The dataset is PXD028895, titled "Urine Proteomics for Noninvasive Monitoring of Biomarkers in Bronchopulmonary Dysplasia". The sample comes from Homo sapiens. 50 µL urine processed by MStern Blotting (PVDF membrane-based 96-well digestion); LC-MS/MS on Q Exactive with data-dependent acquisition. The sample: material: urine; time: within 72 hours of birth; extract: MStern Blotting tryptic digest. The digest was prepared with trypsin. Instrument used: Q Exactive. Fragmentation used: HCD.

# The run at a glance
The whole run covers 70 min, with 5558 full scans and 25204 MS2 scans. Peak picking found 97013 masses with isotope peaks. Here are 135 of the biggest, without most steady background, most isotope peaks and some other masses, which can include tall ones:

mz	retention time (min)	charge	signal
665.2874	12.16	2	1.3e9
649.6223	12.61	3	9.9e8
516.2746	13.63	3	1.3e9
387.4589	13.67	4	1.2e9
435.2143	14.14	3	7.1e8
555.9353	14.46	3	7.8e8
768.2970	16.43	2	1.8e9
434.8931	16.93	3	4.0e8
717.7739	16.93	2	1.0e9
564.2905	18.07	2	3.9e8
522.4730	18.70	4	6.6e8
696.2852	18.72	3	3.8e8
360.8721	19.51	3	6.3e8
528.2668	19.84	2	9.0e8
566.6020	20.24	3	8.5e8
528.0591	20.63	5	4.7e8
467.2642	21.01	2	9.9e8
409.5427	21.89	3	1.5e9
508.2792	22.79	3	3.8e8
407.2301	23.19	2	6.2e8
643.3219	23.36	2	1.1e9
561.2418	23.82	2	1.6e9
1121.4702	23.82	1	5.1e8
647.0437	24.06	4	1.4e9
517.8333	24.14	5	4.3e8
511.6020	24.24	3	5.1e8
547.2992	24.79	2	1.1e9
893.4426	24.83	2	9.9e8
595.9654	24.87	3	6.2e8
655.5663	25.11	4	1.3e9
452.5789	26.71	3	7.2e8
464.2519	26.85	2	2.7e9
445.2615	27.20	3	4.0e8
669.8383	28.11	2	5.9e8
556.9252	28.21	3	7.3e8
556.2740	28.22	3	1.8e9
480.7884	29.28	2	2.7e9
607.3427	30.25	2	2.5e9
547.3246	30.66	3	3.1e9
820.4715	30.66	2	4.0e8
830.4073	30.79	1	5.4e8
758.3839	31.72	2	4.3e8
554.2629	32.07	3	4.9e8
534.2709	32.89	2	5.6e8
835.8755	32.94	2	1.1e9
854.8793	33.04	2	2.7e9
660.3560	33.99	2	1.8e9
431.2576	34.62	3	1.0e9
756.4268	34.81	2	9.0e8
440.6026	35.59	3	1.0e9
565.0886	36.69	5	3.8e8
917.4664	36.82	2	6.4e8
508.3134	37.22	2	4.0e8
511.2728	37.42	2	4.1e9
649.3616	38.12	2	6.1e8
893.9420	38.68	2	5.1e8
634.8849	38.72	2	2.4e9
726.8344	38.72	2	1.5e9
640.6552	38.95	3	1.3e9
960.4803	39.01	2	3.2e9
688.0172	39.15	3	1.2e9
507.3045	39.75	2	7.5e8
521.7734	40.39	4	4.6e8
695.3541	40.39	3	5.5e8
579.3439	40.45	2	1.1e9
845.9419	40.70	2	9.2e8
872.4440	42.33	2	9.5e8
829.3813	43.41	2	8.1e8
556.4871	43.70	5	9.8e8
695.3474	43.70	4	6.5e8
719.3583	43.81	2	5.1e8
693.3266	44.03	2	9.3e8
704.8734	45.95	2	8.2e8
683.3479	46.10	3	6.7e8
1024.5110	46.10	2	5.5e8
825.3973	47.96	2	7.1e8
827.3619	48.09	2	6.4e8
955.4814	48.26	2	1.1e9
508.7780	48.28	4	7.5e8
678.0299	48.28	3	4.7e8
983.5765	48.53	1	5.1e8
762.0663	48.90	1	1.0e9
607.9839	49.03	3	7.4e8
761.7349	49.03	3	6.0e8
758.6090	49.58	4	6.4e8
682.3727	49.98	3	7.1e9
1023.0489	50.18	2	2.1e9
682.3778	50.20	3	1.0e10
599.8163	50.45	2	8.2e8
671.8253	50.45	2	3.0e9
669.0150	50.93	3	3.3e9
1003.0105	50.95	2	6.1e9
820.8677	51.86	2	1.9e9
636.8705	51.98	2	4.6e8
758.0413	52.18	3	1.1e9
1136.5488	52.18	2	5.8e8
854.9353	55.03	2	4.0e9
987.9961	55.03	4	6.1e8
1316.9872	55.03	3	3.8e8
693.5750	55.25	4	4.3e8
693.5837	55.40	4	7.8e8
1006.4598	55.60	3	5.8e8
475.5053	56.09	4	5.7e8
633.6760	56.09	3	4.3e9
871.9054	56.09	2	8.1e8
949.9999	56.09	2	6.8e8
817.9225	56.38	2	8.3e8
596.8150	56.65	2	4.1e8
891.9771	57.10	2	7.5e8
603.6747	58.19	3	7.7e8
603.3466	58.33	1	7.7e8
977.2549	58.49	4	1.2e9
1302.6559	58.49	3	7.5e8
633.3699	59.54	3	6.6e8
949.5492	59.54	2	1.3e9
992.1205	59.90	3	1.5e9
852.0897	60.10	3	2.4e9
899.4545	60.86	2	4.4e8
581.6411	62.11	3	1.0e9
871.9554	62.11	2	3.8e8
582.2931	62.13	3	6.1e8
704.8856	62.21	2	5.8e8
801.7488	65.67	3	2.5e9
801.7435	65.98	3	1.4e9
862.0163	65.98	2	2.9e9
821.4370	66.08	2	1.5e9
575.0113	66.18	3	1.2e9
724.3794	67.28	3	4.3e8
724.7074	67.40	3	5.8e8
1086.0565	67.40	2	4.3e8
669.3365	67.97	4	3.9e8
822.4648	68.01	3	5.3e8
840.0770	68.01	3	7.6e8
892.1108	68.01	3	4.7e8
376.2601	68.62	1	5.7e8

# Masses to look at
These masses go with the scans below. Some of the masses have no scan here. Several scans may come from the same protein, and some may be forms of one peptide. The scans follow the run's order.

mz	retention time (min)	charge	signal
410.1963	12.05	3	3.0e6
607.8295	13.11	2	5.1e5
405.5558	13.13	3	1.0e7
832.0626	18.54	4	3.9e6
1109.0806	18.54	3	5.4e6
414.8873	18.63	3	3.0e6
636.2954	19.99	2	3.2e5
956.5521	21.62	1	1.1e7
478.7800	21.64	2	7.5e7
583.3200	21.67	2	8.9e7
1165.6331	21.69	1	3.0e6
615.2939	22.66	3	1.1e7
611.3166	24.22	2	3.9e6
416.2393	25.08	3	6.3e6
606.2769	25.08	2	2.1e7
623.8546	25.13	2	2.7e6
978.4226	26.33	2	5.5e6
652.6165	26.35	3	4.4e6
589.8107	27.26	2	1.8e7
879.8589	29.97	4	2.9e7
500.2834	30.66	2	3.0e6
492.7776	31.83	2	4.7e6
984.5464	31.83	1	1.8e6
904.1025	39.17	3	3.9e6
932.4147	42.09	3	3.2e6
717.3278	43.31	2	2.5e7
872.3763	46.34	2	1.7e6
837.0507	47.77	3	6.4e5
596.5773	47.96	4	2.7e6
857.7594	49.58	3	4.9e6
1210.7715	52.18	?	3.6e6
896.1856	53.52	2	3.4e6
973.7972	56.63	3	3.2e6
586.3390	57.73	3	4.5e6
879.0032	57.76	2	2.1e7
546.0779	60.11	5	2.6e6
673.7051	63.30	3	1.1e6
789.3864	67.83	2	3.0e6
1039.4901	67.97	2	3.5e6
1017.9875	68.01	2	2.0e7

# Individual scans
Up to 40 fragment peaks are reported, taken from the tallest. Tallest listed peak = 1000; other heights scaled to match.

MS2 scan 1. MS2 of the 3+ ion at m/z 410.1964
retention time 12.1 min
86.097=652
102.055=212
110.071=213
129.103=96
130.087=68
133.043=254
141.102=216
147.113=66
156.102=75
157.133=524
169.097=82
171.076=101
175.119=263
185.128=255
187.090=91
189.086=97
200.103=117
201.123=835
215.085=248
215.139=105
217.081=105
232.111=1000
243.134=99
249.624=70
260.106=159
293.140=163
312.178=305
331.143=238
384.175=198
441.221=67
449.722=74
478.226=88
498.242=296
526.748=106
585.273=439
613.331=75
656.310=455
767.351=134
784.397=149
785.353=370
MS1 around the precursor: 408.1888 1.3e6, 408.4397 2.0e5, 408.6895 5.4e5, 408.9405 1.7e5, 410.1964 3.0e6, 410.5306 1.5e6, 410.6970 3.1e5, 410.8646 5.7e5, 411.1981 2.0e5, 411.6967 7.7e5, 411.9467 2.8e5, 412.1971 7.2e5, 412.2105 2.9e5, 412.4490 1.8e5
Candidate sequences: {"C(+57.02)VALEASGEHR": "99%"}
Source protein: Endosialin (CD248, Q9HCU0)
Fragment assignments: 86.097 is immonium L/I | 102.055 is immonium E | 110.071 is immonium H | 133.043 is a1+ | 157.133 is AL-CO internal | 175.119 is y1+ | 185.128 is AL internal | 215.139 is LE-CO internal | 232.111 is a2+ | 243.134 is LE internal | 249.624 is y4++ | 260.106 is b2+ | 293.140 is y5++ | 312.178 is y2+ | 331.143 is b3+ | 384.175 is y7-H2O++ | 441.221 is y3+ | 449.722 is y8++ | 498.242 is y4+ | 585.273 is y5+ | 656.310 is y6+ | 785.353 is y7+

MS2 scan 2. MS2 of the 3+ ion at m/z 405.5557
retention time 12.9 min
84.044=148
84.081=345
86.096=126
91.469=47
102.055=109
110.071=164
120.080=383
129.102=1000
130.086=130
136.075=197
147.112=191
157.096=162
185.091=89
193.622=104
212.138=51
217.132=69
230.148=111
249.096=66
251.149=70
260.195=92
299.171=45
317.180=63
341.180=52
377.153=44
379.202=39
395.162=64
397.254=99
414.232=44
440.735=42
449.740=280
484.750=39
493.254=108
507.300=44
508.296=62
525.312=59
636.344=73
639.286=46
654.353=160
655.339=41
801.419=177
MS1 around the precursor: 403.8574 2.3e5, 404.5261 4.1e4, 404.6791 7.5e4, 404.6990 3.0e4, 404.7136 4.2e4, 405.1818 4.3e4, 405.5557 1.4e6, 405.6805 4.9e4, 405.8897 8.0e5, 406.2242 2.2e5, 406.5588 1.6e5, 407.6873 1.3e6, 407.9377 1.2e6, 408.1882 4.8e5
Candidate sequences: {"TKSPFEQHIK": "99%"}
Source protein: Protein FAM3C (FAM3C, Q92520)
Fragment assignments: 84.044 is immonium E-H2O | 84.081 is immonium K-NH3 | 86.096 is immonium L/I | 102.055 is immonium E | 110.071 is immonium H | 120.080 is immonium F | 129.102 is y1-H2O+ | 130.086 is y1-NH3+ | 147.112 is y1+ | 157.096 is SP-CO internal | 185.091 is SP internal | 212.138 is b2-H2O+ | 230.148 is b2+ | 251.149 is HI internal | 260.195 is y2+ | 299.171 is b3-H2O+ | 317.180 is b3+ | 377.153 is EQH-H2O internal | 395.162 is EQH internal | 397.254 is y3+ | 414.232 is b4+ | 440.735 is y7-H2O++ | 449.740 is y7++ | 493.254 is y8++ | 507.300 is y4-H2O+ | 525.312 is y4+ | 636.344 is y5-H2O+ | 639.286 is PFEQH internal | 654.353 is y5+ | 801.419 is y6+

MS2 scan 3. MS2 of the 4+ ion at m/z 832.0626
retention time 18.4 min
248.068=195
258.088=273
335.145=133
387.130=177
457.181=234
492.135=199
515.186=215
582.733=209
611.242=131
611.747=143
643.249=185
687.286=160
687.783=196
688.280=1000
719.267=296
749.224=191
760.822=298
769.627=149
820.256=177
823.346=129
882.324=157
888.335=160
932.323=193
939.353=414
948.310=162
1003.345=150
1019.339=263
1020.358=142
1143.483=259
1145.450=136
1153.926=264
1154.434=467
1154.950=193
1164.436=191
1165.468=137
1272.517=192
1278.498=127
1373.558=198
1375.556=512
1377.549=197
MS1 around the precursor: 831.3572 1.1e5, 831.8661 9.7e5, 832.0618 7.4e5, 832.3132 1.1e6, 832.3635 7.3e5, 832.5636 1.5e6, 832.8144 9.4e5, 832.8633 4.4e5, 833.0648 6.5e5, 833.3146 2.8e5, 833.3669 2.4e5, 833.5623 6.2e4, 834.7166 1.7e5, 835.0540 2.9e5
Candidate sequences: {"SC(+57.02)EDPC(+57.02)AQAPC(+57.02)EQQC(+57.02)EPGGPQGYSC(+57.02)HC(+57.02)R": "99%"}
Source protein: Endosialin (CD248, Q9HCU0)
Fragment assignments: 248.068 is b2+ | 258.088 is PC(+57.02) internal | 335.145 is y2+ | 387.130 is PC(+57.02)E internal | 457.181 is PC(+57.02)AQ internal | 492.135 is b4+ | 515.186 is PC(+57.02)EQ internal | 582.733 is y9++ | 611.242 is y10++ | 611.747 is y10++ M+1 | 643.249 is PC(+57.02)EQQ internal | 688.280 is y12++ | 719.267 is y5+ | 749.224 is b6+ | 769.627 is y19+++ | 820.256 is b7+ | 882.324 is y6+ | 888.335 is y15-NH3++ | 939.353 is y7+ | 948.310 is b8+ | 1019.339 is b9+ | 1153.926 is y19++ | 1154.434 is y19++ M+1 | 1164.436 is y9+ | 1278.498 is y11+ | 1375.556 is y12+

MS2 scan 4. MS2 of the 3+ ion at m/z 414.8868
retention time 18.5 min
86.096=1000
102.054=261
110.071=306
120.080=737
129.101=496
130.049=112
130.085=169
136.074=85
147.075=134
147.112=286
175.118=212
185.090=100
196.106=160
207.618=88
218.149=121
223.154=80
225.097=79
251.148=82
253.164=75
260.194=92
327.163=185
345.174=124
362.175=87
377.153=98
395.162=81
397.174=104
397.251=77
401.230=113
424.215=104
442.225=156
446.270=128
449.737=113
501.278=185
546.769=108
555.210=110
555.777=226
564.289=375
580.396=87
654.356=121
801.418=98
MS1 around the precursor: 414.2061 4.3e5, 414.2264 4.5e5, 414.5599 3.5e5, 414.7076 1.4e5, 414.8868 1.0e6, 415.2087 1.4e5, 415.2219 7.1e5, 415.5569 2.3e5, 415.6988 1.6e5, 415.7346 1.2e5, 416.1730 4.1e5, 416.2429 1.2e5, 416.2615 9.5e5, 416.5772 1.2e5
Against scan 2, this peptide measures about 27.99 Da heavier. Shared peaks include that scan's y1+, y2+, y3+, y5+, y6+ and y7++. Moved by the same mass: that scan's b3+ to 345.174, b4+ to 442.225.
Candidate sequences: {"(+27.99)-TKSPFEQHIK": "80%", "anything else": "20%"}
Source protein: Protein FAM3C (FAM3C, Q92520), if the peptide is right
Fragment assignments: 86.096 is immonium L/I | 102.054 is a1+ | 110.071 is immonium H | 120.080 is immonium F | 129.101 is y1-H2O+ | 130.049 is b1+ | 130.085 is y1-NH3+ | 147.112 is y1+ | 185.090 is SP internal | 223.154 is HI-CO internal | 251.148 is HI internal | 260.194 is y2+ | 327.163 is b3-H2O+ | 345.174 is b3+ | 377.153 is EQH-H2O internal | 395.162 is EQH internal | 397.251 is y3+ | 424.215 is b4-H2O+ | 442.225 is b4+ | 449.737 is y7++ | 654.356 is y5+ | 801.418 is y6+

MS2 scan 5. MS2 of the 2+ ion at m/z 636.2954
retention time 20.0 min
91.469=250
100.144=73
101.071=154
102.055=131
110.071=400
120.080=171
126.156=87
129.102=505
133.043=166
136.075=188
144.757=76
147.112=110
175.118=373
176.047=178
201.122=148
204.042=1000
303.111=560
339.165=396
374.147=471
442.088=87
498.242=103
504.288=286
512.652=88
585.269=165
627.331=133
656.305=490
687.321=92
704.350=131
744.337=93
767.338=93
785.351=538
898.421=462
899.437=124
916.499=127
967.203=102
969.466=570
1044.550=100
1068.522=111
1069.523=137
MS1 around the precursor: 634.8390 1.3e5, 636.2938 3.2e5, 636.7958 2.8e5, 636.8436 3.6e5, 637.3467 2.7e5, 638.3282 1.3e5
Relative to scan 1, the neutral mass is about 43.01 Da heavier. Recurring here: scan 1's y1+, y4+, y5+, y6+ and y7+. Moved by the same mass: that scan's b2+ to 303.111, b3+ to 374.147.
Candidate sequences: {"(+43.01)-C(+57.02)VALEASGEHR": "90%"}
Source protein: Endosialin (CD248, Q9HCU0)
Fragment assignments: 102.055 is immonium E | 110.071 is immonium H | 133.043 is immonium C(cam) | 175.118 is y1+ | 176.047 is a1+ | 204.042 is b1+ | 303.111 is b2+ | 374.147 is b3+ | 498.242 is y4+ | 585.269 is y5+ | 656.305 is y6+ | 767.338 is y7-H2O+ | 785.351 is y7+ | 898.421 is y8+ | 969.466 is y9+ | 1068.522 is y10+ | 1069.523 is y10+ M+1

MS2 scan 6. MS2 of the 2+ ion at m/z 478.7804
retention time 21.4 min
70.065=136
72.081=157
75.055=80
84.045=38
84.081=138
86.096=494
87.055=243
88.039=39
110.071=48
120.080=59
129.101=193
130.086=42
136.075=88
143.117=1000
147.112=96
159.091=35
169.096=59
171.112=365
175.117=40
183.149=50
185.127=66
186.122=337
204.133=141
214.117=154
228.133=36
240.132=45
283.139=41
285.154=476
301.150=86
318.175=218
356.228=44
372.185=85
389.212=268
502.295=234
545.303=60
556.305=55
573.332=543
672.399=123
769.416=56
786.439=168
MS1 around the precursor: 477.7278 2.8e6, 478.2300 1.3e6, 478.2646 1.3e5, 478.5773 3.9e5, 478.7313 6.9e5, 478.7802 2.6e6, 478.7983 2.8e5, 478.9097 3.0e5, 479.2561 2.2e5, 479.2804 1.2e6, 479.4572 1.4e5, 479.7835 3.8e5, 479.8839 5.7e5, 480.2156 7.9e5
Candidate sequences: {"GINVALANGK": "99%"}
Source protein: Protein FAM3C (FAM3C, Q92520)
Fragment assignments: 72.081 is immonium V | 84.081 is immonium K-NH3 | 86.096 is immonium L/I | 87.055 is immonium N | 129.101 is y1-H2O+ | 130.086 is y1-NH3+ | 143.117 is a2+ | 147.112 is y1+ | 171.112 is b2+ | 185.127 is AL internal | 186.122 is y2-H2O+ | 204.133 is y2+ | 214.117 is NV internal | 228.133 is IN internal | 285.154 is b3+ | 301.150 is y3-NH3+ | 318.175 is y3+ | 372.185 is y4-NH3+ | 389.212 is y4+ | 502.295 is y5+ | 556.305 is y6-NH3+ | 573.332 is y6+ | 672.399 is y7+ | 769.416 is y8-NH3+ | 786.439 is y8+

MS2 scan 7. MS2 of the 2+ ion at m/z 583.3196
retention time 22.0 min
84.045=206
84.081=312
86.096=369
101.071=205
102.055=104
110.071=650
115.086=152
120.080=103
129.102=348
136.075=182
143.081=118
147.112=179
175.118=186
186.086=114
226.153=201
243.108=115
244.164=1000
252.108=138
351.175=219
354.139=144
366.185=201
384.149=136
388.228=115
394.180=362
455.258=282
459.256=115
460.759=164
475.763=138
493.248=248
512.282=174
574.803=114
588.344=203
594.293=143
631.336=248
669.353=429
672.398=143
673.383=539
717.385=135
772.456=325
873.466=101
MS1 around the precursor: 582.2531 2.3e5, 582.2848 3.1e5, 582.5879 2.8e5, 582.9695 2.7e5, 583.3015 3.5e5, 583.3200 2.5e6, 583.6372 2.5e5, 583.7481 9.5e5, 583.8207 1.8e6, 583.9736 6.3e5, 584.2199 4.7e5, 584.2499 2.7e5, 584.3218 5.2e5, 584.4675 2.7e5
Candidate sequences: {"(+43.01)-VNHVTLSQPK": "90%"}
Source protein: Beta-2-microglobulin (B2M, P61769)
Fragment assignments: 84.045 is immonium Q-NH3 | 84.081 is immonium K-NH3 | 86.096 is immonium L/I | 101.071 is immonium Q | 110.071 is immonium H | 115.086 is a1+ | 129.102 is y1-H2O+ | 143.081 is b1+ | 147.112 is y1+ | 226.153 is y2-H2O+ | 244.164 is y2+ | 252.108 is NH internal | 351.175 is NHV internal | 366.185 is a3+ | 394.180 is b3+ | 455.258 is y8++ | 459.256 is y4+ | 493.248 is b4+ | 512.282 is y9++ | 574.803 is precursor-NH3++ | 594.293 is b5+ | 673.383 is y6+ | 772.456 is y7+

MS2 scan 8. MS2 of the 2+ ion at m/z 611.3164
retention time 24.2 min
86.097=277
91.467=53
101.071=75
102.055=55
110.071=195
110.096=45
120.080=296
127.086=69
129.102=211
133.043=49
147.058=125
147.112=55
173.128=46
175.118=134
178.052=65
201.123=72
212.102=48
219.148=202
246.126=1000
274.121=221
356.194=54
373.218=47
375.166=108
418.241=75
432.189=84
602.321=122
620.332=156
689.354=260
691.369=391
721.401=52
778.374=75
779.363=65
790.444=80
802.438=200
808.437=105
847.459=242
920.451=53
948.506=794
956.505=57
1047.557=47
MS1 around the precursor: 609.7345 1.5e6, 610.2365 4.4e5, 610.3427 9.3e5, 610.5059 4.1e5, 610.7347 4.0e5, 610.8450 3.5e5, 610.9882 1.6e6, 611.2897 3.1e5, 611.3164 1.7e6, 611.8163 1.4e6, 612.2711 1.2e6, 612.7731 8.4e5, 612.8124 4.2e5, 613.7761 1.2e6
Candidate sequences: {"(+43.01)-MVTGVASALSSR": "80%", "anything else": "20%"}
Source protein: Hemoglobin subunit gamma-2 (HBG2, P69892) (or a close relative), if the peptide is right
Fragment assignments: 86.097 is immonium L/I | 147.058 is a1+ | 173.128 is VT-CO internal | 175.118 is y1+ | 201.123 is VT internal | 246.126 is a2+ | 274.121 is b2+ | 375.166 is b3+ | 432.189 is b4+ | 620.332 is y6+ | 691.369 is y7+ | 790.444 is y8+ | 847.459 is y9+ | 948.506 is y10+

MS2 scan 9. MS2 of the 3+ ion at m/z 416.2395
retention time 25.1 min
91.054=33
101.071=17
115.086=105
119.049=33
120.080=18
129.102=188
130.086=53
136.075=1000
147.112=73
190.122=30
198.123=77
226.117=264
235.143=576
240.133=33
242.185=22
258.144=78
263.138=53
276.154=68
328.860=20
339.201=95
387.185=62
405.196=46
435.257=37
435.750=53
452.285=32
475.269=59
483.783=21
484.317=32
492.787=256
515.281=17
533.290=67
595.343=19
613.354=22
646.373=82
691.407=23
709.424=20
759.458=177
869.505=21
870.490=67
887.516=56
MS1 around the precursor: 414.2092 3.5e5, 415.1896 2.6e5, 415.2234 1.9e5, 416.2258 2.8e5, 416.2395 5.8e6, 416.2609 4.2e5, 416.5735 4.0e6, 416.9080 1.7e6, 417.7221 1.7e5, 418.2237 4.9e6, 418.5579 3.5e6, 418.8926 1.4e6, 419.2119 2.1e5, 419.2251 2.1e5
Candidate sequences: {"YVPQLLKEEK": "99%"}
Source protein: Ecto-ADP-ribosyltransferase 3 (ART3, Q13508)
Fragment assignments: 101.071 is immonium Q | 129.102 is y1-H2O+ | 130.086 is y1-NH3+ | 136.075 is immonium Y | 147.112 is y1+ | 198.123 is PQ-CO internal | 226.117 is PQ internal | 235.143 is a2+ | 242.185 is LK internal | 258.144 is y2-H2O+ | 263.138 is b2+ | 276.154 is y2+ | 328.860 is y8+++ | 339.201 is PQL internal | 387.185 is y3-H2O+ | 405.196 is y3+ | 435.257 is y7-H2O++ | 435.750 is y7-NH3++ | 452.285 is PQLL internal | 483.783 is y8-H2O++ | 492.787 is y8++ | 515.281 is y4-H2O+ | 533.290 is y4+ | 646.373 is y5+ | 709.424 is PQLLKE internal | 759.458 is y6+ | 869.505 is y7-H2O+ | 870.490 is y7-NH3+ | 887.516 is y7+

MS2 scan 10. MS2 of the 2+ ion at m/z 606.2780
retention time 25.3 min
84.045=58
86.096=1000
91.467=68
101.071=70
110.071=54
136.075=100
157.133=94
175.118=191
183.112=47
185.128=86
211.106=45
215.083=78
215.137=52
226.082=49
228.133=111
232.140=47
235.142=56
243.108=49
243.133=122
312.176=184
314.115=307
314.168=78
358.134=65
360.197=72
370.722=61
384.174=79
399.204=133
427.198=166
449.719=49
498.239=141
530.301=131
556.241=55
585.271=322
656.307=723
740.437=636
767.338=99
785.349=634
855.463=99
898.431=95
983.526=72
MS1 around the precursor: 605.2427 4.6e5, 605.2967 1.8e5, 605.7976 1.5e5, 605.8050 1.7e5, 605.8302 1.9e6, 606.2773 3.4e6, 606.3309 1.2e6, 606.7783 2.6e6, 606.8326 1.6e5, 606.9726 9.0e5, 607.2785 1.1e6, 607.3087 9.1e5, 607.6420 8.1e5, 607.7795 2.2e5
Relative to scan 1, the neutral mass is about 17.03 Da lighter. The peaks in common include that scan's y1+, y2+, y4+, y5+, y6+, y7+ and y8++. Shifted by that mass: that scan's b3+ to 314.115.
Candidate sequences: {"C(+39.99)VALEASGEHR": "70%", "anything else": "30%"}
Source protein: Endosialin (CD248, Q9HCU0), if the peptide is right
Fragment assignments: 84.045 is immonium E-H2O | 86.096 is immonium L/I | 110.071 is immonium H | 157.133 is AL-CO internal | 175.118 is y1+ | 185.128 is AL internal | 215.083 is a2+ | 215.137 is LE-CO internal | 243.133 is LE internal | 312.176 is y2+ | 314.115 is b3+ | 314.168 is ALE internal | 384.174 is y7-H2O++ | 399.204 is a4+ | 427.198 is b4+ | 449.719 is y8++ | 498.239 is y4+ | 556.241 is b5+ | 585.271 is y5+ | 656.307 is y6+ | 767.338 is y7-H2O+ | 785.349 is y7+ | 898.431 is y8+

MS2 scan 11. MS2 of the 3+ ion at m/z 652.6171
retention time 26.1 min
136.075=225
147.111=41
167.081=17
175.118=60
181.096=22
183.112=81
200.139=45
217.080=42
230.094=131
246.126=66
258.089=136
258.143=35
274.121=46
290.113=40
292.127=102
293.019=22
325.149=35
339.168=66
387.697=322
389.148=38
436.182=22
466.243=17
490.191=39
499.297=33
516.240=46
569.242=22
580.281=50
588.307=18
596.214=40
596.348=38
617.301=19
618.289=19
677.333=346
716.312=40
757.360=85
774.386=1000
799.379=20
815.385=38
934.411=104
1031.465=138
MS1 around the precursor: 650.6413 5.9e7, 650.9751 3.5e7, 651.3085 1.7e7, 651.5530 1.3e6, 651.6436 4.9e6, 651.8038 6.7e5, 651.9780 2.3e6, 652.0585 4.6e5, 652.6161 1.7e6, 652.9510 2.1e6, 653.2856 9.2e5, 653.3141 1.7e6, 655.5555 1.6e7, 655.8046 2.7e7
Candidate sequences: {"GSYQC(+57.02)IDTPC(+57.02)PPNYQR": "99%"}
Source protein: Hemicentin-1 (HMCN1, Q96RW7)
Fragment assignments: 136.075 is immonium Y | 175.118 is y1+ | 217.080 is DT internal | 230.094 is PC(+57.02)-CO internal | 246.126 is C(+57.02)I-CO internal | 258.089 is PC(+57.02) internal | 274.121 is C(+57.02)I internal | 290.113 is b3-H2O+ | 292.127 is YQ internal | 339.168 is y5++ | 387.697 is y6++ | 389.148 is C(+57.02)ID internal | 436.182 is b4+ | 466.243 is y3+ | 490.191 is C(+57.02)IDT internal | 516.240 is y8++ | 580.281 is y4+ | 596.214 is b5+ | 677.333 is y5+ | 757.360 is y6-NH3+ | 774.386 is y6+ | 934.411 is y7+ | 1031.465 is y8+

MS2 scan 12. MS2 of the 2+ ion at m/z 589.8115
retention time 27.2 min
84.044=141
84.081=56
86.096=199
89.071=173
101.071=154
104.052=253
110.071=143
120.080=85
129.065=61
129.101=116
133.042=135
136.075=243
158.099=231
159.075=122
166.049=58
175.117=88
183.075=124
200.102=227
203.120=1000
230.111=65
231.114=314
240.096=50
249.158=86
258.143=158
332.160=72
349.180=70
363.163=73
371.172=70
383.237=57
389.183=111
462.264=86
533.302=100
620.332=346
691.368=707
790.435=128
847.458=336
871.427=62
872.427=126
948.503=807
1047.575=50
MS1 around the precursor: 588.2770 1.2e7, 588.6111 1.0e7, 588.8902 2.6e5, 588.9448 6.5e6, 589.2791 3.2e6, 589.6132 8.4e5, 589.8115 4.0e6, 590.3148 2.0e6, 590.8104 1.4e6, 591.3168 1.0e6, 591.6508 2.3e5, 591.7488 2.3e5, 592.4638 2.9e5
Candidate sequences: {"MVTGVASALSSR": "99%"}
Source protein: Hemoglobin subunit gamma-2 (HBG2, P69892) (or a close relative)
Fragment assignments: 86.096 is immonium L/I | 104.052 is immonium M | 159.075 is TG internal | 175.117 is y1+ | 203.120 is a2+ | 230.111 is ASA internal | 231.114 is b2+ | 258.143 is VTG internal | 332.160 is b3+ | 349.180 is y3+ | 371.172 is b4-H2O+ | 389.183 is b4+ | 462.264 is y4+ | 533.302 is y5+ | 620.332 is y6+ | 691.368 is y7+ | 790.435 is y8+ | 847.458 is y9+ | 948.503 is y10+ | 1047.575 is y11+

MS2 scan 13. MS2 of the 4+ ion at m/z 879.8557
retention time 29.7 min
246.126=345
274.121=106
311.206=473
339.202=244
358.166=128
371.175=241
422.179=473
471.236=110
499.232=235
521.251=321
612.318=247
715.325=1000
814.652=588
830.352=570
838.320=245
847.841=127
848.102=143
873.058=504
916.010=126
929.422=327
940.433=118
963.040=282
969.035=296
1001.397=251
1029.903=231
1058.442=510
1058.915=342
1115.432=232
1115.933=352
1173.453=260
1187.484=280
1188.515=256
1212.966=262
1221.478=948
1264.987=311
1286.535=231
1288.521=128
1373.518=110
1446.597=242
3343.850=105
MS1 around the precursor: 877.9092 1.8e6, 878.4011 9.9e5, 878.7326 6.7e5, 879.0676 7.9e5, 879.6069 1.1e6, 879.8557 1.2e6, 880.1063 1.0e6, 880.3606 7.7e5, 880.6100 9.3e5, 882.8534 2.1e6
Candidate sequences: {"AGPLC(+57.02)LGTGC(+57.02)SPDNGGC(+57.02)EHEC(+57.02)VEEVDGHVSC(+57.02)R selected as M+1": "45%", "anything else": "55%"}
Source protein: Endosialin (CD248, Q9HCU0), if the peptide is right
Fragment assignments: 246.126 is LC(+57.02)-CO internal | 274.121 is LC(+57.02) internal | 311.206 is a4+ | 339.202 is b4+ | 358.166 is y6++ | 371.175 is PLC(+57.02) internal | 422.179 is y3+ | 471.236 is a5+ | 499.232 is b5+ | 521.251 is y4+ | 612.318 is b6+ | 715.325 is y6+ | 814.652 is y21+++ | 830.352 is y7+ | 847.841 is y14-H2O++ | 916.010 is y24+++ | 929.422 is y8+ | 1001.397 is y16++ | 1029.903 is y17++ | 1115.432 is b21++ | 1115.933 is b21++ M+1 | 1212.966 is y21-NH3++ | 1221.478 is y21++ | 1264.987 is y22++ | 1286.535 is b13+ | 1373.518 is y24++ | 1446.597 is y12+

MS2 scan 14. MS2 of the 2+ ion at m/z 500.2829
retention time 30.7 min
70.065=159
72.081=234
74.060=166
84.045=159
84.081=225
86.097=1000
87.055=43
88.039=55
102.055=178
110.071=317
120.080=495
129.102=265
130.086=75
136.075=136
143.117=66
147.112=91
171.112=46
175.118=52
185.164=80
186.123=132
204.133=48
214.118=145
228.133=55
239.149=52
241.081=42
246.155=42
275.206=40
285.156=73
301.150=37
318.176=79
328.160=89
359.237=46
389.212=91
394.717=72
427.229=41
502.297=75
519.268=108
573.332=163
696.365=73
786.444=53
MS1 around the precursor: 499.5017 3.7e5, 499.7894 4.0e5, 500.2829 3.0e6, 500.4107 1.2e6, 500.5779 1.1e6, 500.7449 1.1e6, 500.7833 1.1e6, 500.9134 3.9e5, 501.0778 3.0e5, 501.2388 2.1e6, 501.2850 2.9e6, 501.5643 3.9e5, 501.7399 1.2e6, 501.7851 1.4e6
Compared with scan 6, this peptide measures about 43.00 Da heavier. Shared peaks include that scan's y1+, y2+, y3+, y4+, y5+, y6+ and y8+. Shifted by that mass: that scan's b2+ to 214.118, b3+ to 328.160.
Candidate sequences: {"(+43.01)-GINVALANGK": "85%", "anything else": "15%"}
Source protein: Protein FAM3C (FAM3C, Q92520)
Fragment assignments: 72.081 is immonium V | 84.081 is immonium K-NH3 | 86.097 is immonium L/I | 87.055 is immonium N | 129.102 is y1-H2O+ | 130.086 is y1-NH3+ | 143.117 is VA-CO internal | 147.112 is y1+ | 171.112 is VA internal | 186.123 is a2+ | 204.133 is y2+ | 214.118 is b2+ | 228.133 is IN internal | 285.156 is NVA internal | 301.150 is y3-NH3+ | 318.176 is y3+ | 328.160 is b3+ | 389.212 is y4+ | 427.229 is b4+ | 502.297 is y5+ | 573.332 is y6+ | 786.444 is y8+

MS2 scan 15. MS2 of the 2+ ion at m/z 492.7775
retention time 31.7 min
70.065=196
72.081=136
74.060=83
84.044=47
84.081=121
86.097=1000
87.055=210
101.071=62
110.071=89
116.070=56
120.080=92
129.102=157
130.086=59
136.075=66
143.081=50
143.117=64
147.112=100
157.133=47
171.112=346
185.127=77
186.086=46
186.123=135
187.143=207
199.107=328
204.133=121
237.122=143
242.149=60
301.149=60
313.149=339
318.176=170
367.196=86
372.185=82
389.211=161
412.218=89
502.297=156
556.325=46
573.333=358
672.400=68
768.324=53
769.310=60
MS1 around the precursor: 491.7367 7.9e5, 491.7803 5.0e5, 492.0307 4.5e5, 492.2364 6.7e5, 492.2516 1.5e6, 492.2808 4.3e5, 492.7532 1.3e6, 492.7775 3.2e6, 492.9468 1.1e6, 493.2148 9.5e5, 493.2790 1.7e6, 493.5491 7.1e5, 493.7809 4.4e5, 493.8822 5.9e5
Compared with scan 6, this peptide measures about 27.99 Da heavier. The peaks in common include that scan's y1+, y2+, y3+, y4+, y5+, y6+ and y7+. Shifted by that mass: scan 6's b2+ to 199.107, b3+ to 313.149.
Candidate sequences: {"(+27.99)-GINVALANGK": "85%", "anything else": "15%"}
Source protein: Protein FAM3C (FAM3C, Q92520)
Fragment assignments: 72.081 is immonium V | 84.081 is immonium K-NH3 | 86.097 is immonium L/I | 87.055 is immonium N | 129.102 is y1-H2O+ | 130.086 is y1-NH3+ | 147.112 is y1+ | 157.133 is AL-CO internal | 171.112 is a2+ | 185.127 is AL internal | 186.086 is AN internal | 186.123 is y2-H2O+ | 199.107 is b2+ | 204.133 is y2+ | 301.149 is y3-NH3+ | 313.149 is b3+ | 318.176 is y3+ | 372.185 is y4-NH3+ | 389.211 is y4+ | 412.218 is b4+ | 502.297 is y5+ | 573.333 is y6+ | 672.400 is y7+

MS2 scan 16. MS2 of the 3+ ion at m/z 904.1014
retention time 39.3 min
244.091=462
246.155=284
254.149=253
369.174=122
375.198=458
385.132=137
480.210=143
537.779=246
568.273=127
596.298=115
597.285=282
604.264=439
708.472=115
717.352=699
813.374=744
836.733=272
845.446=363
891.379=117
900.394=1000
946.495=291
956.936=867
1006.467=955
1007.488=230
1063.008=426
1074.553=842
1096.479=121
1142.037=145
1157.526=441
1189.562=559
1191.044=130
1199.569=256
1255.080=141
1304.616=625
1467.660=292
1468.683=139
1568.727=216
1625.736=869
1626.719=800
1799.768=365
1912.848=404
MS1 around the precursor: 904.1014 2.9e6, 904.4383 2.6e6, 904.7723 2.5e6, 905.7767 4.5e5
Candidate sequences: unknown

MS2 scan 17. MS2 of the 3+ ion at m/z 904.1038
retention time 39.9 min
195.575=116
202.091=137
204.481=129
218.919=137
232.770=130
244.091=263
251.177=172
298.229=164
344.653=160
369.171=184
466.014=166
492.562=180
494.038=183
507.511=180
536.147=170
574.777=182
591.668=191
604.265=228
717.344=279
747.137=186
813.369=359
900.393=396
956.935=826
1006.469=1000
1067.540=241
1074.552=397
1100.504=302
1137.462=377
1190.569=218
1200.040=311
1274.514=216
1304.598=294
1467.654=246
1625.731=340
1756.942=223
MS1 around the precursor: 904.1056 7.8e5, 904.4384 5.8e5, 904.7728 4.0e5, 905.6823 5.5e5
Candidate sequences: no peptide assigned

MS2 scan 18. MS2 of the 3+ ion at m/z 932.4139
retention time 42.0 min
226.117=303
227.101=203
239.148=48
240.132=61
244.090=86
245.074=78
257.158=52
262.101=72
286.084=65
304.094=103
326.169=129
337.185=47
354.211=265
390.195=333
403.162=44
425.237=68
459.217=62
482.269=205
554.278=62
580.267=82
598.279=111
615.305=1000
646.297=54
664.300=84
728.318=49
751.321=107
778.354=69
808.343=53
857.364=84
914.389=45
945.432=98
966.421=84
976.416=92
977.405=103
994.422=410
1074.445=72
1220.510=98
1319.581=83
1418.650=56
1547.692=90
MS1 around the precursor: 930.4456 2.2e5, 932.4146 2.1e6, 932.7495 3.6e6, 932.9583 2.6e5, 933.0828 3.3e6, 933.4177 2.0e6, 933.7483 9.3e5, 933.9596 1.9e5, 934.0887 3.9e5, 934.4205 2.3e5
Candidate sequences: unidentified

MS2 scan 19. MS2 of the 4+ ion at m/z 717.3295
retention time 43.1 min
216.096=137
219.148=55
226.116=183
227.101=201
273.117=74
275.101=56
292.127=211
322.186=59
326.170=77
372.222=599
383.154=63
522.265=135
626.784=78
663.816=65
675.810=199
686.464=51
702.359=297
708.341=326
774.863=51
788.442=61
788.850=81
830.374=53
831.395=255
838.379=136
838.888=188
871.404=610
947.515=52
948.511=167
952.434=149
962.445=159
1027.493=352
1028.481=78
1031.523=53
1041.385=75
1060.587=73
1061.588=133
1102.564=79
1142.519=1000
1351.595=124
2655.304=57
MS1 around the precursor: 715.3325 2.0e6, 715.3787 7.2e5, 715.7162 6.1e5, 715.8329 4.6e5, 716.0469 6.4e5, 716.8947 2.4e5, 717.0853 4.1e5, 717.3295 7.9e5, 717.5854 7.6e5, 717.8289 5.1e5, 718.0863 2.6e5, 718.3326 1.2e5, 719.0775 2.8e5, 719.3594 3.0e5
Candidate sequences: {"NNKDTNKYEGWPEVVEMEGC(+57.02)IPQK selected as M+1": "80%", "anything else": "20%"}
Source protein: Protein FAM3C (FAM3C, Q92520), if the peptide is right
Fragment assignments: 326.170 is PEV internal | 372.222 is y3+ | 675.810 is b11++ | 702.359 is y6+ | 788.850 is b13++ | 831.395 is y7+ | 838.379 is b14++ | 871.404 is y15-NH3++ | 952.434 is b16++ | 962.445 is y8+ | 1351.595 is b23-NH3++

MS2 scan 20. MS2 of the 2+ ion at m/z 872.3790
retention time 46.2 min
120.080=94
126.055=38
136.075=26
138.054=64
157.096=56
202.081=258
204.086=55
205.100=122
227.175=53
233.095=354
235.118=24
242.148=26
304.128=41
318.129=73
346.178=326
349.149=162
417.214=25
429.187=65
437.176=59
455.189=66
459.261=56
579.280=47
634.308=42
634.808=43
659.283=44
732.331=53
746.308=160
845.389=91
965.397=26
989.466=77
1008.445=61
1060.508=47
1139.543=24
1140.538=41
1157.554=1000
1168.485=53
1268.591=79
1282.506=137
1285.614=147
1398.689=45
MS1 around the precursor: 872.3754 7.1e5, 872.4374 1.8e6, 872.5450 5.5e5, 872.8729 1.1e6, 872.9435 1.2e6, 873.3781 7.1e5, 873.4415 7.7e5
Candidate sequences: {"SNFLNC(+57.02)YVSGFHPSD": "99%"}
Source protein: Beta-2-microglobulin (B2M, P61769)
Fragment assignments: 120.080 is immonium F | 136.075 is immonium Y | 202.081 is b2+ | 318.129 is y3+ | 349.149 is b3+ | 429.187 is SGFH internal | 437.176 is y4-H2O+ | 455.189 is y4+ | 659.283 is y6+ | 746.308 is y7+ | 845.389 is y8+ | 1008.445 is y9+ | 1168.485 is y10+ | 1282.506 is y11+

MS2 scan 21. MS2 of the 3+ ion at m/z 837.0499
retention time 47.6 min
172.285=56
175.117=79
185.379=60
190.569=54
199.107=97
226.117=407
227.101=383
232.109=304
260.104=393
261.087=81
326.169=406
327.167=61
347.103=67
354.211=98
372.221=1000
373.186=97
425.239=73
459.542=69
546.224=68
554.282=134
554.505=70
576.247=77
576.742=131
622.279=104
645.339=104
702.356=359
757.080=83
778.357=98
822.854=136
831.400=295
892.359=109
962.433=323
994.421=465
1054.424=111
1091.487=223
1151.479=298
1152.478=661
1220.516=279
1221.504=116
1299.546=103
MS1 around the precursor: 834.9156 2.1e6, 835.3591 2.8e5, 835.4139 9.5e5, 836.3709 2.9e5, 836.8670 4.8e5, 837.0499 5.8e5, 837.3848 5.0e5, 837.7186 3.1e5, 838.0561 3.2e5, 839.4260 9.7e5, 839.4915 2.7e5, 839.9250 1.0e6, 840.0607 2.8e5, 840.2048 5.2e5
Candidate sequences: {"DTNKYEGWPEVVEMEGC(+57.02)IPQK": "90%"}
Source protein: Protein FAM3C (FAM3C, Q92520)
Fragment assignments: 326.169 is PEV internal | 347.103 is EGC(+57.02) internal | 354.211 is y3-H2O+ | 372.221 is y3+ | 425.239 is PEVV internal | 554.282 is PEVVE internal | 622.279 is b5+ | 645.339 is y5+ | 702.356 is y6+ | 831.400 is y7+ | 962.433 is y8+ | 994.421 is b8+ | 1091.487 is b9+ | 1220.516 is b10+

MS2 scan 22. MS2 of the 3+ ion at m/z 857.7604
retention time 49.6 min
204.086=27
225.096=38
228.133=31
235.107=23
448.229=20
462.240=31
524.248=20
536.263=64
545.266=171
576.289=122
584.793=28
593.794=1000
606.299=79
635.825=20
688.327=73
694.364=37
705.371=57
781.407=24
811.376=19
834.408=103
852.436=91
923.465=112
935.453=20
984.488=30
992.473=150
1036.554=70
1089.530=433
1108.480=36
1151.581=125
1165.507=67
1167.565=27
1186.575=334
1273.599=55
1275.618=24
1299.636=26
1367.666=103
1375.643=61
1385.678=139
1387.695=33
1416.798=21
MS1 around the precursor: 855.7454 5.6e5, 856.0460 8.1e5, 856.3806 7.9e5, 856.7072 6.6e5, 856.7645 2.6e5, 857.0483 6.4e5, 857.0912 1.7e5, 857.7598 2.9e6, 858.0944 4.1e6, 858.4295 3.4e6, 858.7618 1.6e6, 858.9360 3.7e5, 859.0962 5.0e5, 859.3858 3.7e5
Candidate sequences: {"APFQLHSAALDFSPPGTEVSALC(+57.02)R": "99%"}
Source protein: C-type lectin domain family 14 member A (CLEC14A, Q86T13)
Fragment assignments: 225.096 is HS internal | 235.107 is FS internal | 448.229 is y3+ | 462.240 is b9++ | 536.263 is y10-H2O++ | 545.266 is y10++ | 576.289 is b11++ | 584.793 is y11-H2O++ | 593.794 is y11++ | 606.299 is y5+ | 688.327 is y6-NH3+ | 694.364 is b6+ | 705.371 is y6+ | 781.407 is b7+ | 834.408 is y7+ | 852.436 is b8+ | 923.465 is b9+ | 935.453 is y8+ | 992.473 is y9+ | 1036.554 is b10+ | 1089.530 is y10+ | 1151.581 is b11+ | 1186.575 is y11+ | 1273.599 is y12+ | 1367.666 is b13-H2O+ | 1385.678 is b13+

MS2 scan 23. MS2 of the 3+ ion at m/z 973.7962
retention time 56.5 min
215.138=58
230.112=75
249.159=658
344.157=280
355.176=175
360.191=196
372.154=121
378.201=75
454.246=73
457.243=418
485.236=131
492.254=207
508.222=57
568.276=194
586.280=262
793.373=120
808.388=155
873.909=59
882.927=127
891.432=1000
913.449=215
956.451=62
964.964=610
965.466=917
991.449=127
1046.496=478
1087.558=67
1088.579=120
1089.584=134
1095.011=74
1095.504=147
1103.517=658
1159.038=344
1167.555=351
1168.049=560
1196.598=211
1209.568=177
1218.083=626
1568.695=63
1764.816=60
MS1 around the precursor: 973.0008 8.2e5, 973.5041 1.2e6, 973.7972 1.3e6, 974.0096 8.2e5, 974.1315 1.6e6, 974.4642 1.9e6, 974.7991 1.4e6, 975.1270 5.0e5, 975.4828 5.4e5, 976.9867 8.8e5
Candidate sequences: {"(-17.03)-QPYITQNYFPVGTVVEYEC(+57.02)RPGYR": "90%"}
Source protein: Complement decay-accelerating factor (CD55, P08174)
Fragment assignments: 215.138 is IT internal | 230.112 is TQ internal | 344.157 is a3+ | 360.191 is YIT-H2O internal | 372.154 is b3+ | 378.201 is YIT internal | 457.243 is a4+ | 485.236 is b4+ | 492.254 is y4+ | 568.276 is b5-H2O+ | 586.280 is b5+ | 793.373 is y13++ | 808.388 is y6+ | 882.927 is y15-NH3++ | 891.432 is y15++ | 956.451 is y16-NH3++ | 964.964 is y16++ | 965.466 is y16++ M+1 | 991.449 is b8+ | 1046.496 is y17++ | 1095.011 is y18-NH3++ | 1095.504 is y18-NH3++ M+1 | 1103.517 is y18++ | 1159.038 is y19-NH3++ | 1167.555 is y19++ | 1168.049 is y19++ M+1 | 1209.568 is y20-NH3++ | 1218.083 is y20++ | 1568.695 is y13-NH3+ | 1764.816 is y15-NH3+

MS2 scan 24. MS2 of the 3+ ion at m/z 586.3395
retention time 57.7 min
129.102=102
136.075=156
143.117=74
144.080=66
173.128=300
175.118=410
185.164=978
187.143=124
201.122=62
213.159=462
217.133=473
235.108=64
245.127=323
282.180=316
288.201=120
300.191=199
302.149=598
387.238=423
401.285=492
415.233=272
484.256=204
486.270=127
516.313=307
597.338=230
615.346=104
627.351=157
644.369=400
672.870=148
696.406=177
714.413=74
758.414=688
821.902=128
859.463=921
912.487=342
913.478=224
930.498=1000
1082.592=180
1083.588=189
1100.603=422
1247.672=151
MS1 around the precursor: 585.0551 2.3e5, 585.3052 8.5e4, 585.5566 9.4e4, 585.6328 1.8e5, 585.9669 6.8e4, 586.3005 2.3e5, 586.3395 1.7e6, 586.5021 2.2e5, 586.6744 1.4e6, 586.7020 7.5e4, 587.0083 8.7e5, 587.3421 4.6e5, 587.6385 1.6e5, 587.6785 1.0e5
Candidate sequences: {"LVSLPFGIATNQDLIR": "99%"}
Source protein: Hemicentin-1 (HMCN1, Q96RW7)
Fragment assignments: 173.128 is SL-CO internal | 175.118 is y1+ | 185.164 is a2+ | 201.122 is SL internal | 213.159 is b2+ | 217.133 is PF-CO internal | 245.127 is PF internal | 282.180 is b3-H2O+ | 288.201 is y2+ | 300.191 is b3+ | 302.149 is PFG internal | 401.285 is y3+ | 415.233 is LPFG internal | 486.270 is PFGIA internal | 516.313 is y4+ | 644.369 is y5+ | 672.870 is y12++ | 696.406 is b7-H2O+ | 714.413 is b7+ | 758.414 is y6+ | 859.463 is y7+ | 912.487 is y8-H2O+ | 913.478 is y8-NH3+ | 930.498 is y8+ | 1082.592 is y10-H2O+ | 1083.588 is y10-H2O+ M+1 | 1100.603 is y10+ | 1247.672 is y11+

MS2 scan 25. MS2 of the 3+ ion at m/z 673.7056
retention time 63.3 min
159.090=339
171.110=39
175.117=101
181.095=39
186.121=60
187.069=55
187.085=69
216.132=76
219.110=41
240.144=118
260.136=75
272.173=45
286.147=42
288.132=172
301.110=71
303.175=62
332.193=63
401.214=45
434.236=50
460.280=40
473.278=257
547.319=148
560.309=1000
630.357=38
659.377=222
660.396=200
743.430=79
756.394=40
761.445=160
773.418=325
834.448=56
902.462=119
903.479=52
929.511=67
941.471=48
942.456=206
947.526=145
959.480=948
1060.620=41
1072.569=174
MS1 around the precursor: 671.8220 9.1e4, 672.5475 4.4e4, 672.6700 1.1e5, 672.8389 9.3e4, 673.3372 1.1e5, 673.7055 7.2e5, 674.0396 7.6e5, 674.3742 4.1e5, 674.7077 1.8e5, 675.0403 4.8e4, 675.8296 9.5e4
Candidate sequences: {"SKFALITWIGENVSGLQR": "99%"}
Source protein: Coactosin-like protein (COTL1, Q14019)
Fragment assignments: 159.090 is immonium W | 171.110 is IG internal | 175.117 is y1+ | 187.069 is GE internal | 216.132 is b2+ | 219.110 is FA internal | 260.136 is TW-CO internal | 286.147 is y2-NH3+ | 288.132 is TW internal | 301.110 is GEN internal | 303.175 is y2+ | 332.193 is FAL internal | 401.214 is ITW internal | 434.236 is b4+ | 473.278 is y4+ | 547.319 is b5+ | 560.309 is y5+ | 659.377 is y6+ | 660.396 is b6+ | 756.394 is y7-NH3+ | 761.445 is b7+ | 773.418 is y7+ | 902.462 is y8+ | 929.511 is b8-H2O+ | 941.471 is y9-H2O+ | 942.456 is y9-NH3+ | 947.526 is b8+ | 959.480 is y9+ | 1072.569 is y10+

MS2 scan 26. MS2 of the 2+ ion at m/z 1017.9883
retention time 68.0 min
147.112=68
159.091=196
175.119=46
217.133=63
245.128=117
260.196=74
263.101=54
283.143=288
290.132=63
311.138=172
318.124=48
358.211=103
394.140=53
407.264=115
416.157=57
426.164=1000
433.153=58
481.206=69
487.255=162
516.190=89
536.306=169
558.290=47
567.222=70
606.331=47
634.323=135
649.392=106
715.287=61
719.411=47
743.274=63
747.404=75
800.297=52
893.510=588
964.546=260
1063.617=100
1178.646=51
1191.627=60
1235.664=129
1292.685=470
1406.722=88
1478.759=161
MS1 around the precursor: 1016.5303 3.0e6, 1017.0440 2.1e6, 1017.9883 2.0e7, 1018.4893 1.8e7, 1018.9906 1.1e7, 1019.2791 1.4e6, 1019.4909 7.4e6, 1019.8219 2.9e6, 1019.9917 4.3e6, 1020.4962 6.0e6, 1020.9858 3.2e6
Candidate sequences: {"YFDMWGGDVAPFIEFLK": "99%"}
Source protein: Protein FAM3C (FAM3C, Q92520)
Fragment assignments: 147.112 is y1+ | 159.091 is immonium W | 217.133 is PF-CO internal | 245.128 is PF internal | 260.196 is y2+ | 263.101 is FD internal | 283.143 is a2+ | 290.132 is MW-CO internal | 311.138 is b2+ | 318.124 is MW internal | 358.211 is PFI internal | 394.140 is FDM internal | 407.264 is y3+ | 416.157 is WGGD internal | 426.164 is b3+ | 433.153 is DMW internal | 487.255 is PFIE internal | 536.306 is y4+ | 634.323 is PFIEF internal | 649.392 is y5+ | 747.404 is PFIEFL internal | 800.297 is b6+ | 893.510 is y7+ | 964.546 is y8+ | 1063.617 is y9+ | 1178.646 is y10+ | 1235.664 is y11+ | 1292.685 is y12+ | 1478.759 is y13+

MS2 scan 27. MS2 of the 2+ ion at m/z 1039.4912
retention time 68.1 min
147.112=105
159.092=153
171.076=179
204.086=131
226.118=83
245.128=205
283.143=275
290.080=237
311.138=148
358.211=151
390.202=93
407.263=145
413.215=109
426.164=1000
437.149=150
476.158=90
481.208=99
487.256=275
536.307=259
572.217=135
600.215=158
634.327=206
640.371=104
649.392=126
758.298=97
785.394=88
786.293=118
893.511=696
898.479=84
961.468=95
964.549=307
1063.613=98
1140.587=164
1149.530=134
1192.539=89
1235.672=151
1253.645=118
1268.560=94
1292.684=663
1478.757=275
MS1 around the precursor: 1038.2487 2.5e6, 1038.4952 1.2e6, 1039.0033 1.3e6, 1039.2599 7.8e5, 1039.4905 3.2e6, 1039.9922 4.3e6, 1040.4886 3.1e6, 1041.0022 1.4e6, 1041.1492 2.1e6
Candidate sequences: not identified

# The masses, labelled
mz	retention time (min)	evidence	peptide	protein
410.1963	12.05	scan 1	C(+57.02)VALEASGEHR	CD248
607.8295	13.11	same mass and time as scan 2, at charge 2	TKSPFEQHIK	FAM3C
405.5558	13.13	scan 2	TKSPFEQHIK	FAM3C
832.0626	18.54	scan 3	SC(+57.02)EDPC(+57.02)AQAPC(+57.02)EQQC(+57.02)EPGGPQGYSC(+57.02)HC(+57.02)R	CD248
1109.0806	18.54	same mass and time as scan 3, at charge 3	SC(+57.02)EDPC(+57.02)AQAPC(+57.02)EQQC(+57.02)EPGGPQGYSC(+57.02)HC(+57.02)R	CD248
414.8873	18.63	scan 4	(+27.99)-TKSPFEQHIK (uncertain)	FAM3C, if the peptide is right
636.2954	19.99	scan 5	(+43.01)-C(+57.02)VALEASGEHR	CD248
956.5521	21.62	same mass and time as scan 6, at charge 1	GINVALANGK	FAM3C
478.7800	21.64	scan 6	GINVALANGK	FAM3C
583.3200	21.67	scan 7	(+43.01)-VNHVTLSQPK	B2M
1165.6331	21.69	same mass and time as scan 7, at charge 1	(+43.01)-VNHVTLSQPK	B2M
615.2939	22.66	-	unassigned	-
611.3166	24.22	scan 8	(+43.01)-MVTGVASALSSR (uncertain)	HBG2 (or a close relative), if the peptide is right
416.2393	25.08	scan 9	YVPQLLKEEK	ART3
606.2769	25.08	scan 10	C(+39.99)VALEASGEHR (uncertain)	CD248, if the peptide is right
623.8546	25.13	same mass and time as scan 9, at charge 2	YVPQLLKEEK	ART3
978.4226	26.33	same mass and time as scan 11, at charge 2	GSYQC(+57.02)IDTPC(+57.02)PPNYQR	HMCN1
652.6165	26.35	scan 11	GSYQC(+57.02)IDTPC(+57.02)PPNYQR	HMCN1
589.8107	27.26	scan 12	MVTGVASALSSR	HBG2 (or a close relative)
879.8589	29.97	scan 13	AGPLC(+57.02)LGTGC(+57.02)SPDNGGC(+57.02)EHEC(+57.02)VEEVDGHVSC(+57.02)R selected as M+1 (only a guess)	CD248, if the peptide is right
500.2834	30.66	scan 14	(+43.01)-GINVALANGK	FAM3C
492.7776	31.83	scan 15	(+27.99)-GINVALANGK	FAM3C
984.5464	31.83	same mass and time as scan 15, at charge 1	(+27.99)-GINVALANGK	FAM3C
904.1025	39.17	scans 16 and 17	unassigned	-
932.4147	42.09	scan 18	unassigned	-
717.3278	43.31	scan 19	NNKDTNKYEGWPEVVEMEGC(+57.02)IPQK selected as M+1 (uncertain)	FAM3C, if the peptide is right
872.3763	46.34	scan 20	SNFLNC(+57.02)YVSGFHPSD	B2M
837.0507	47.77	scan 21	DTNKYEGWPEVVEMEGC(+57.02)IPQK	FAM3C
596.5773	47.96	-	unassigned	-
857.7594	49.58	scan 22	APFQLHSAALDFSPPGTEVSALC(+57.02)R	CLEC14A
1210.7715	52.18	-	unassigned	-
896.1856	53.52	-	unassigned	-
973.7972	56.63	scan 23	(-17.03)-QPYITQNYFPVGTVVEYEC(+57.02)RPGYR	CD55
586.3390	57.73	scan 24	LVSLPFGIATNQDLIR	HMCN1
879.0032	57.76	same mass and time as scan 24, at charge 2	LVSLPFGIATNQDLIR	HMCN1
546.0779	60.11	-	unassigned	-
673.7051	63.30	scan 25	SKFALITWIGENVSGLQR	COTL1
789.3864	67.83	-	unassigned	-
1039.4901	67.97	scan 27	unassigned	-
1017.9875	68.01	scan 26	YFDMWGGDVAPFIEFLK	FAM3C

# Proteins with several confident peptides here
- Scans 1, 3 and 5: 2 peptides of Endosialin (CD248, Q9HCU0). These scans cover residues 131-141 and 270-297 of its 757 residues. Scans 10 and 13 may belong here too.
- Scans 2, 6, 14, 15, 21 and 26: 4 peptides of Protein FAM3C (FAM3C, Q92520). These scans cover residues 103-112, 121-137, 192-201 and 205-225 of its 227 residues. Scans 4 and 19 may belong here too.
- Scans 7 and 20: 2 peptides of Beta-2-microglobulin (B2M, P61769). These scans cover residues 40-54 and 102-111 of its 119 residues.
- Scans 11 and 24: 2 peptides of Hemicentin-1 (HMCN1, Q96RW7). These scans cover residues 5494-5509 and 5538-5553 of its 5635 residues.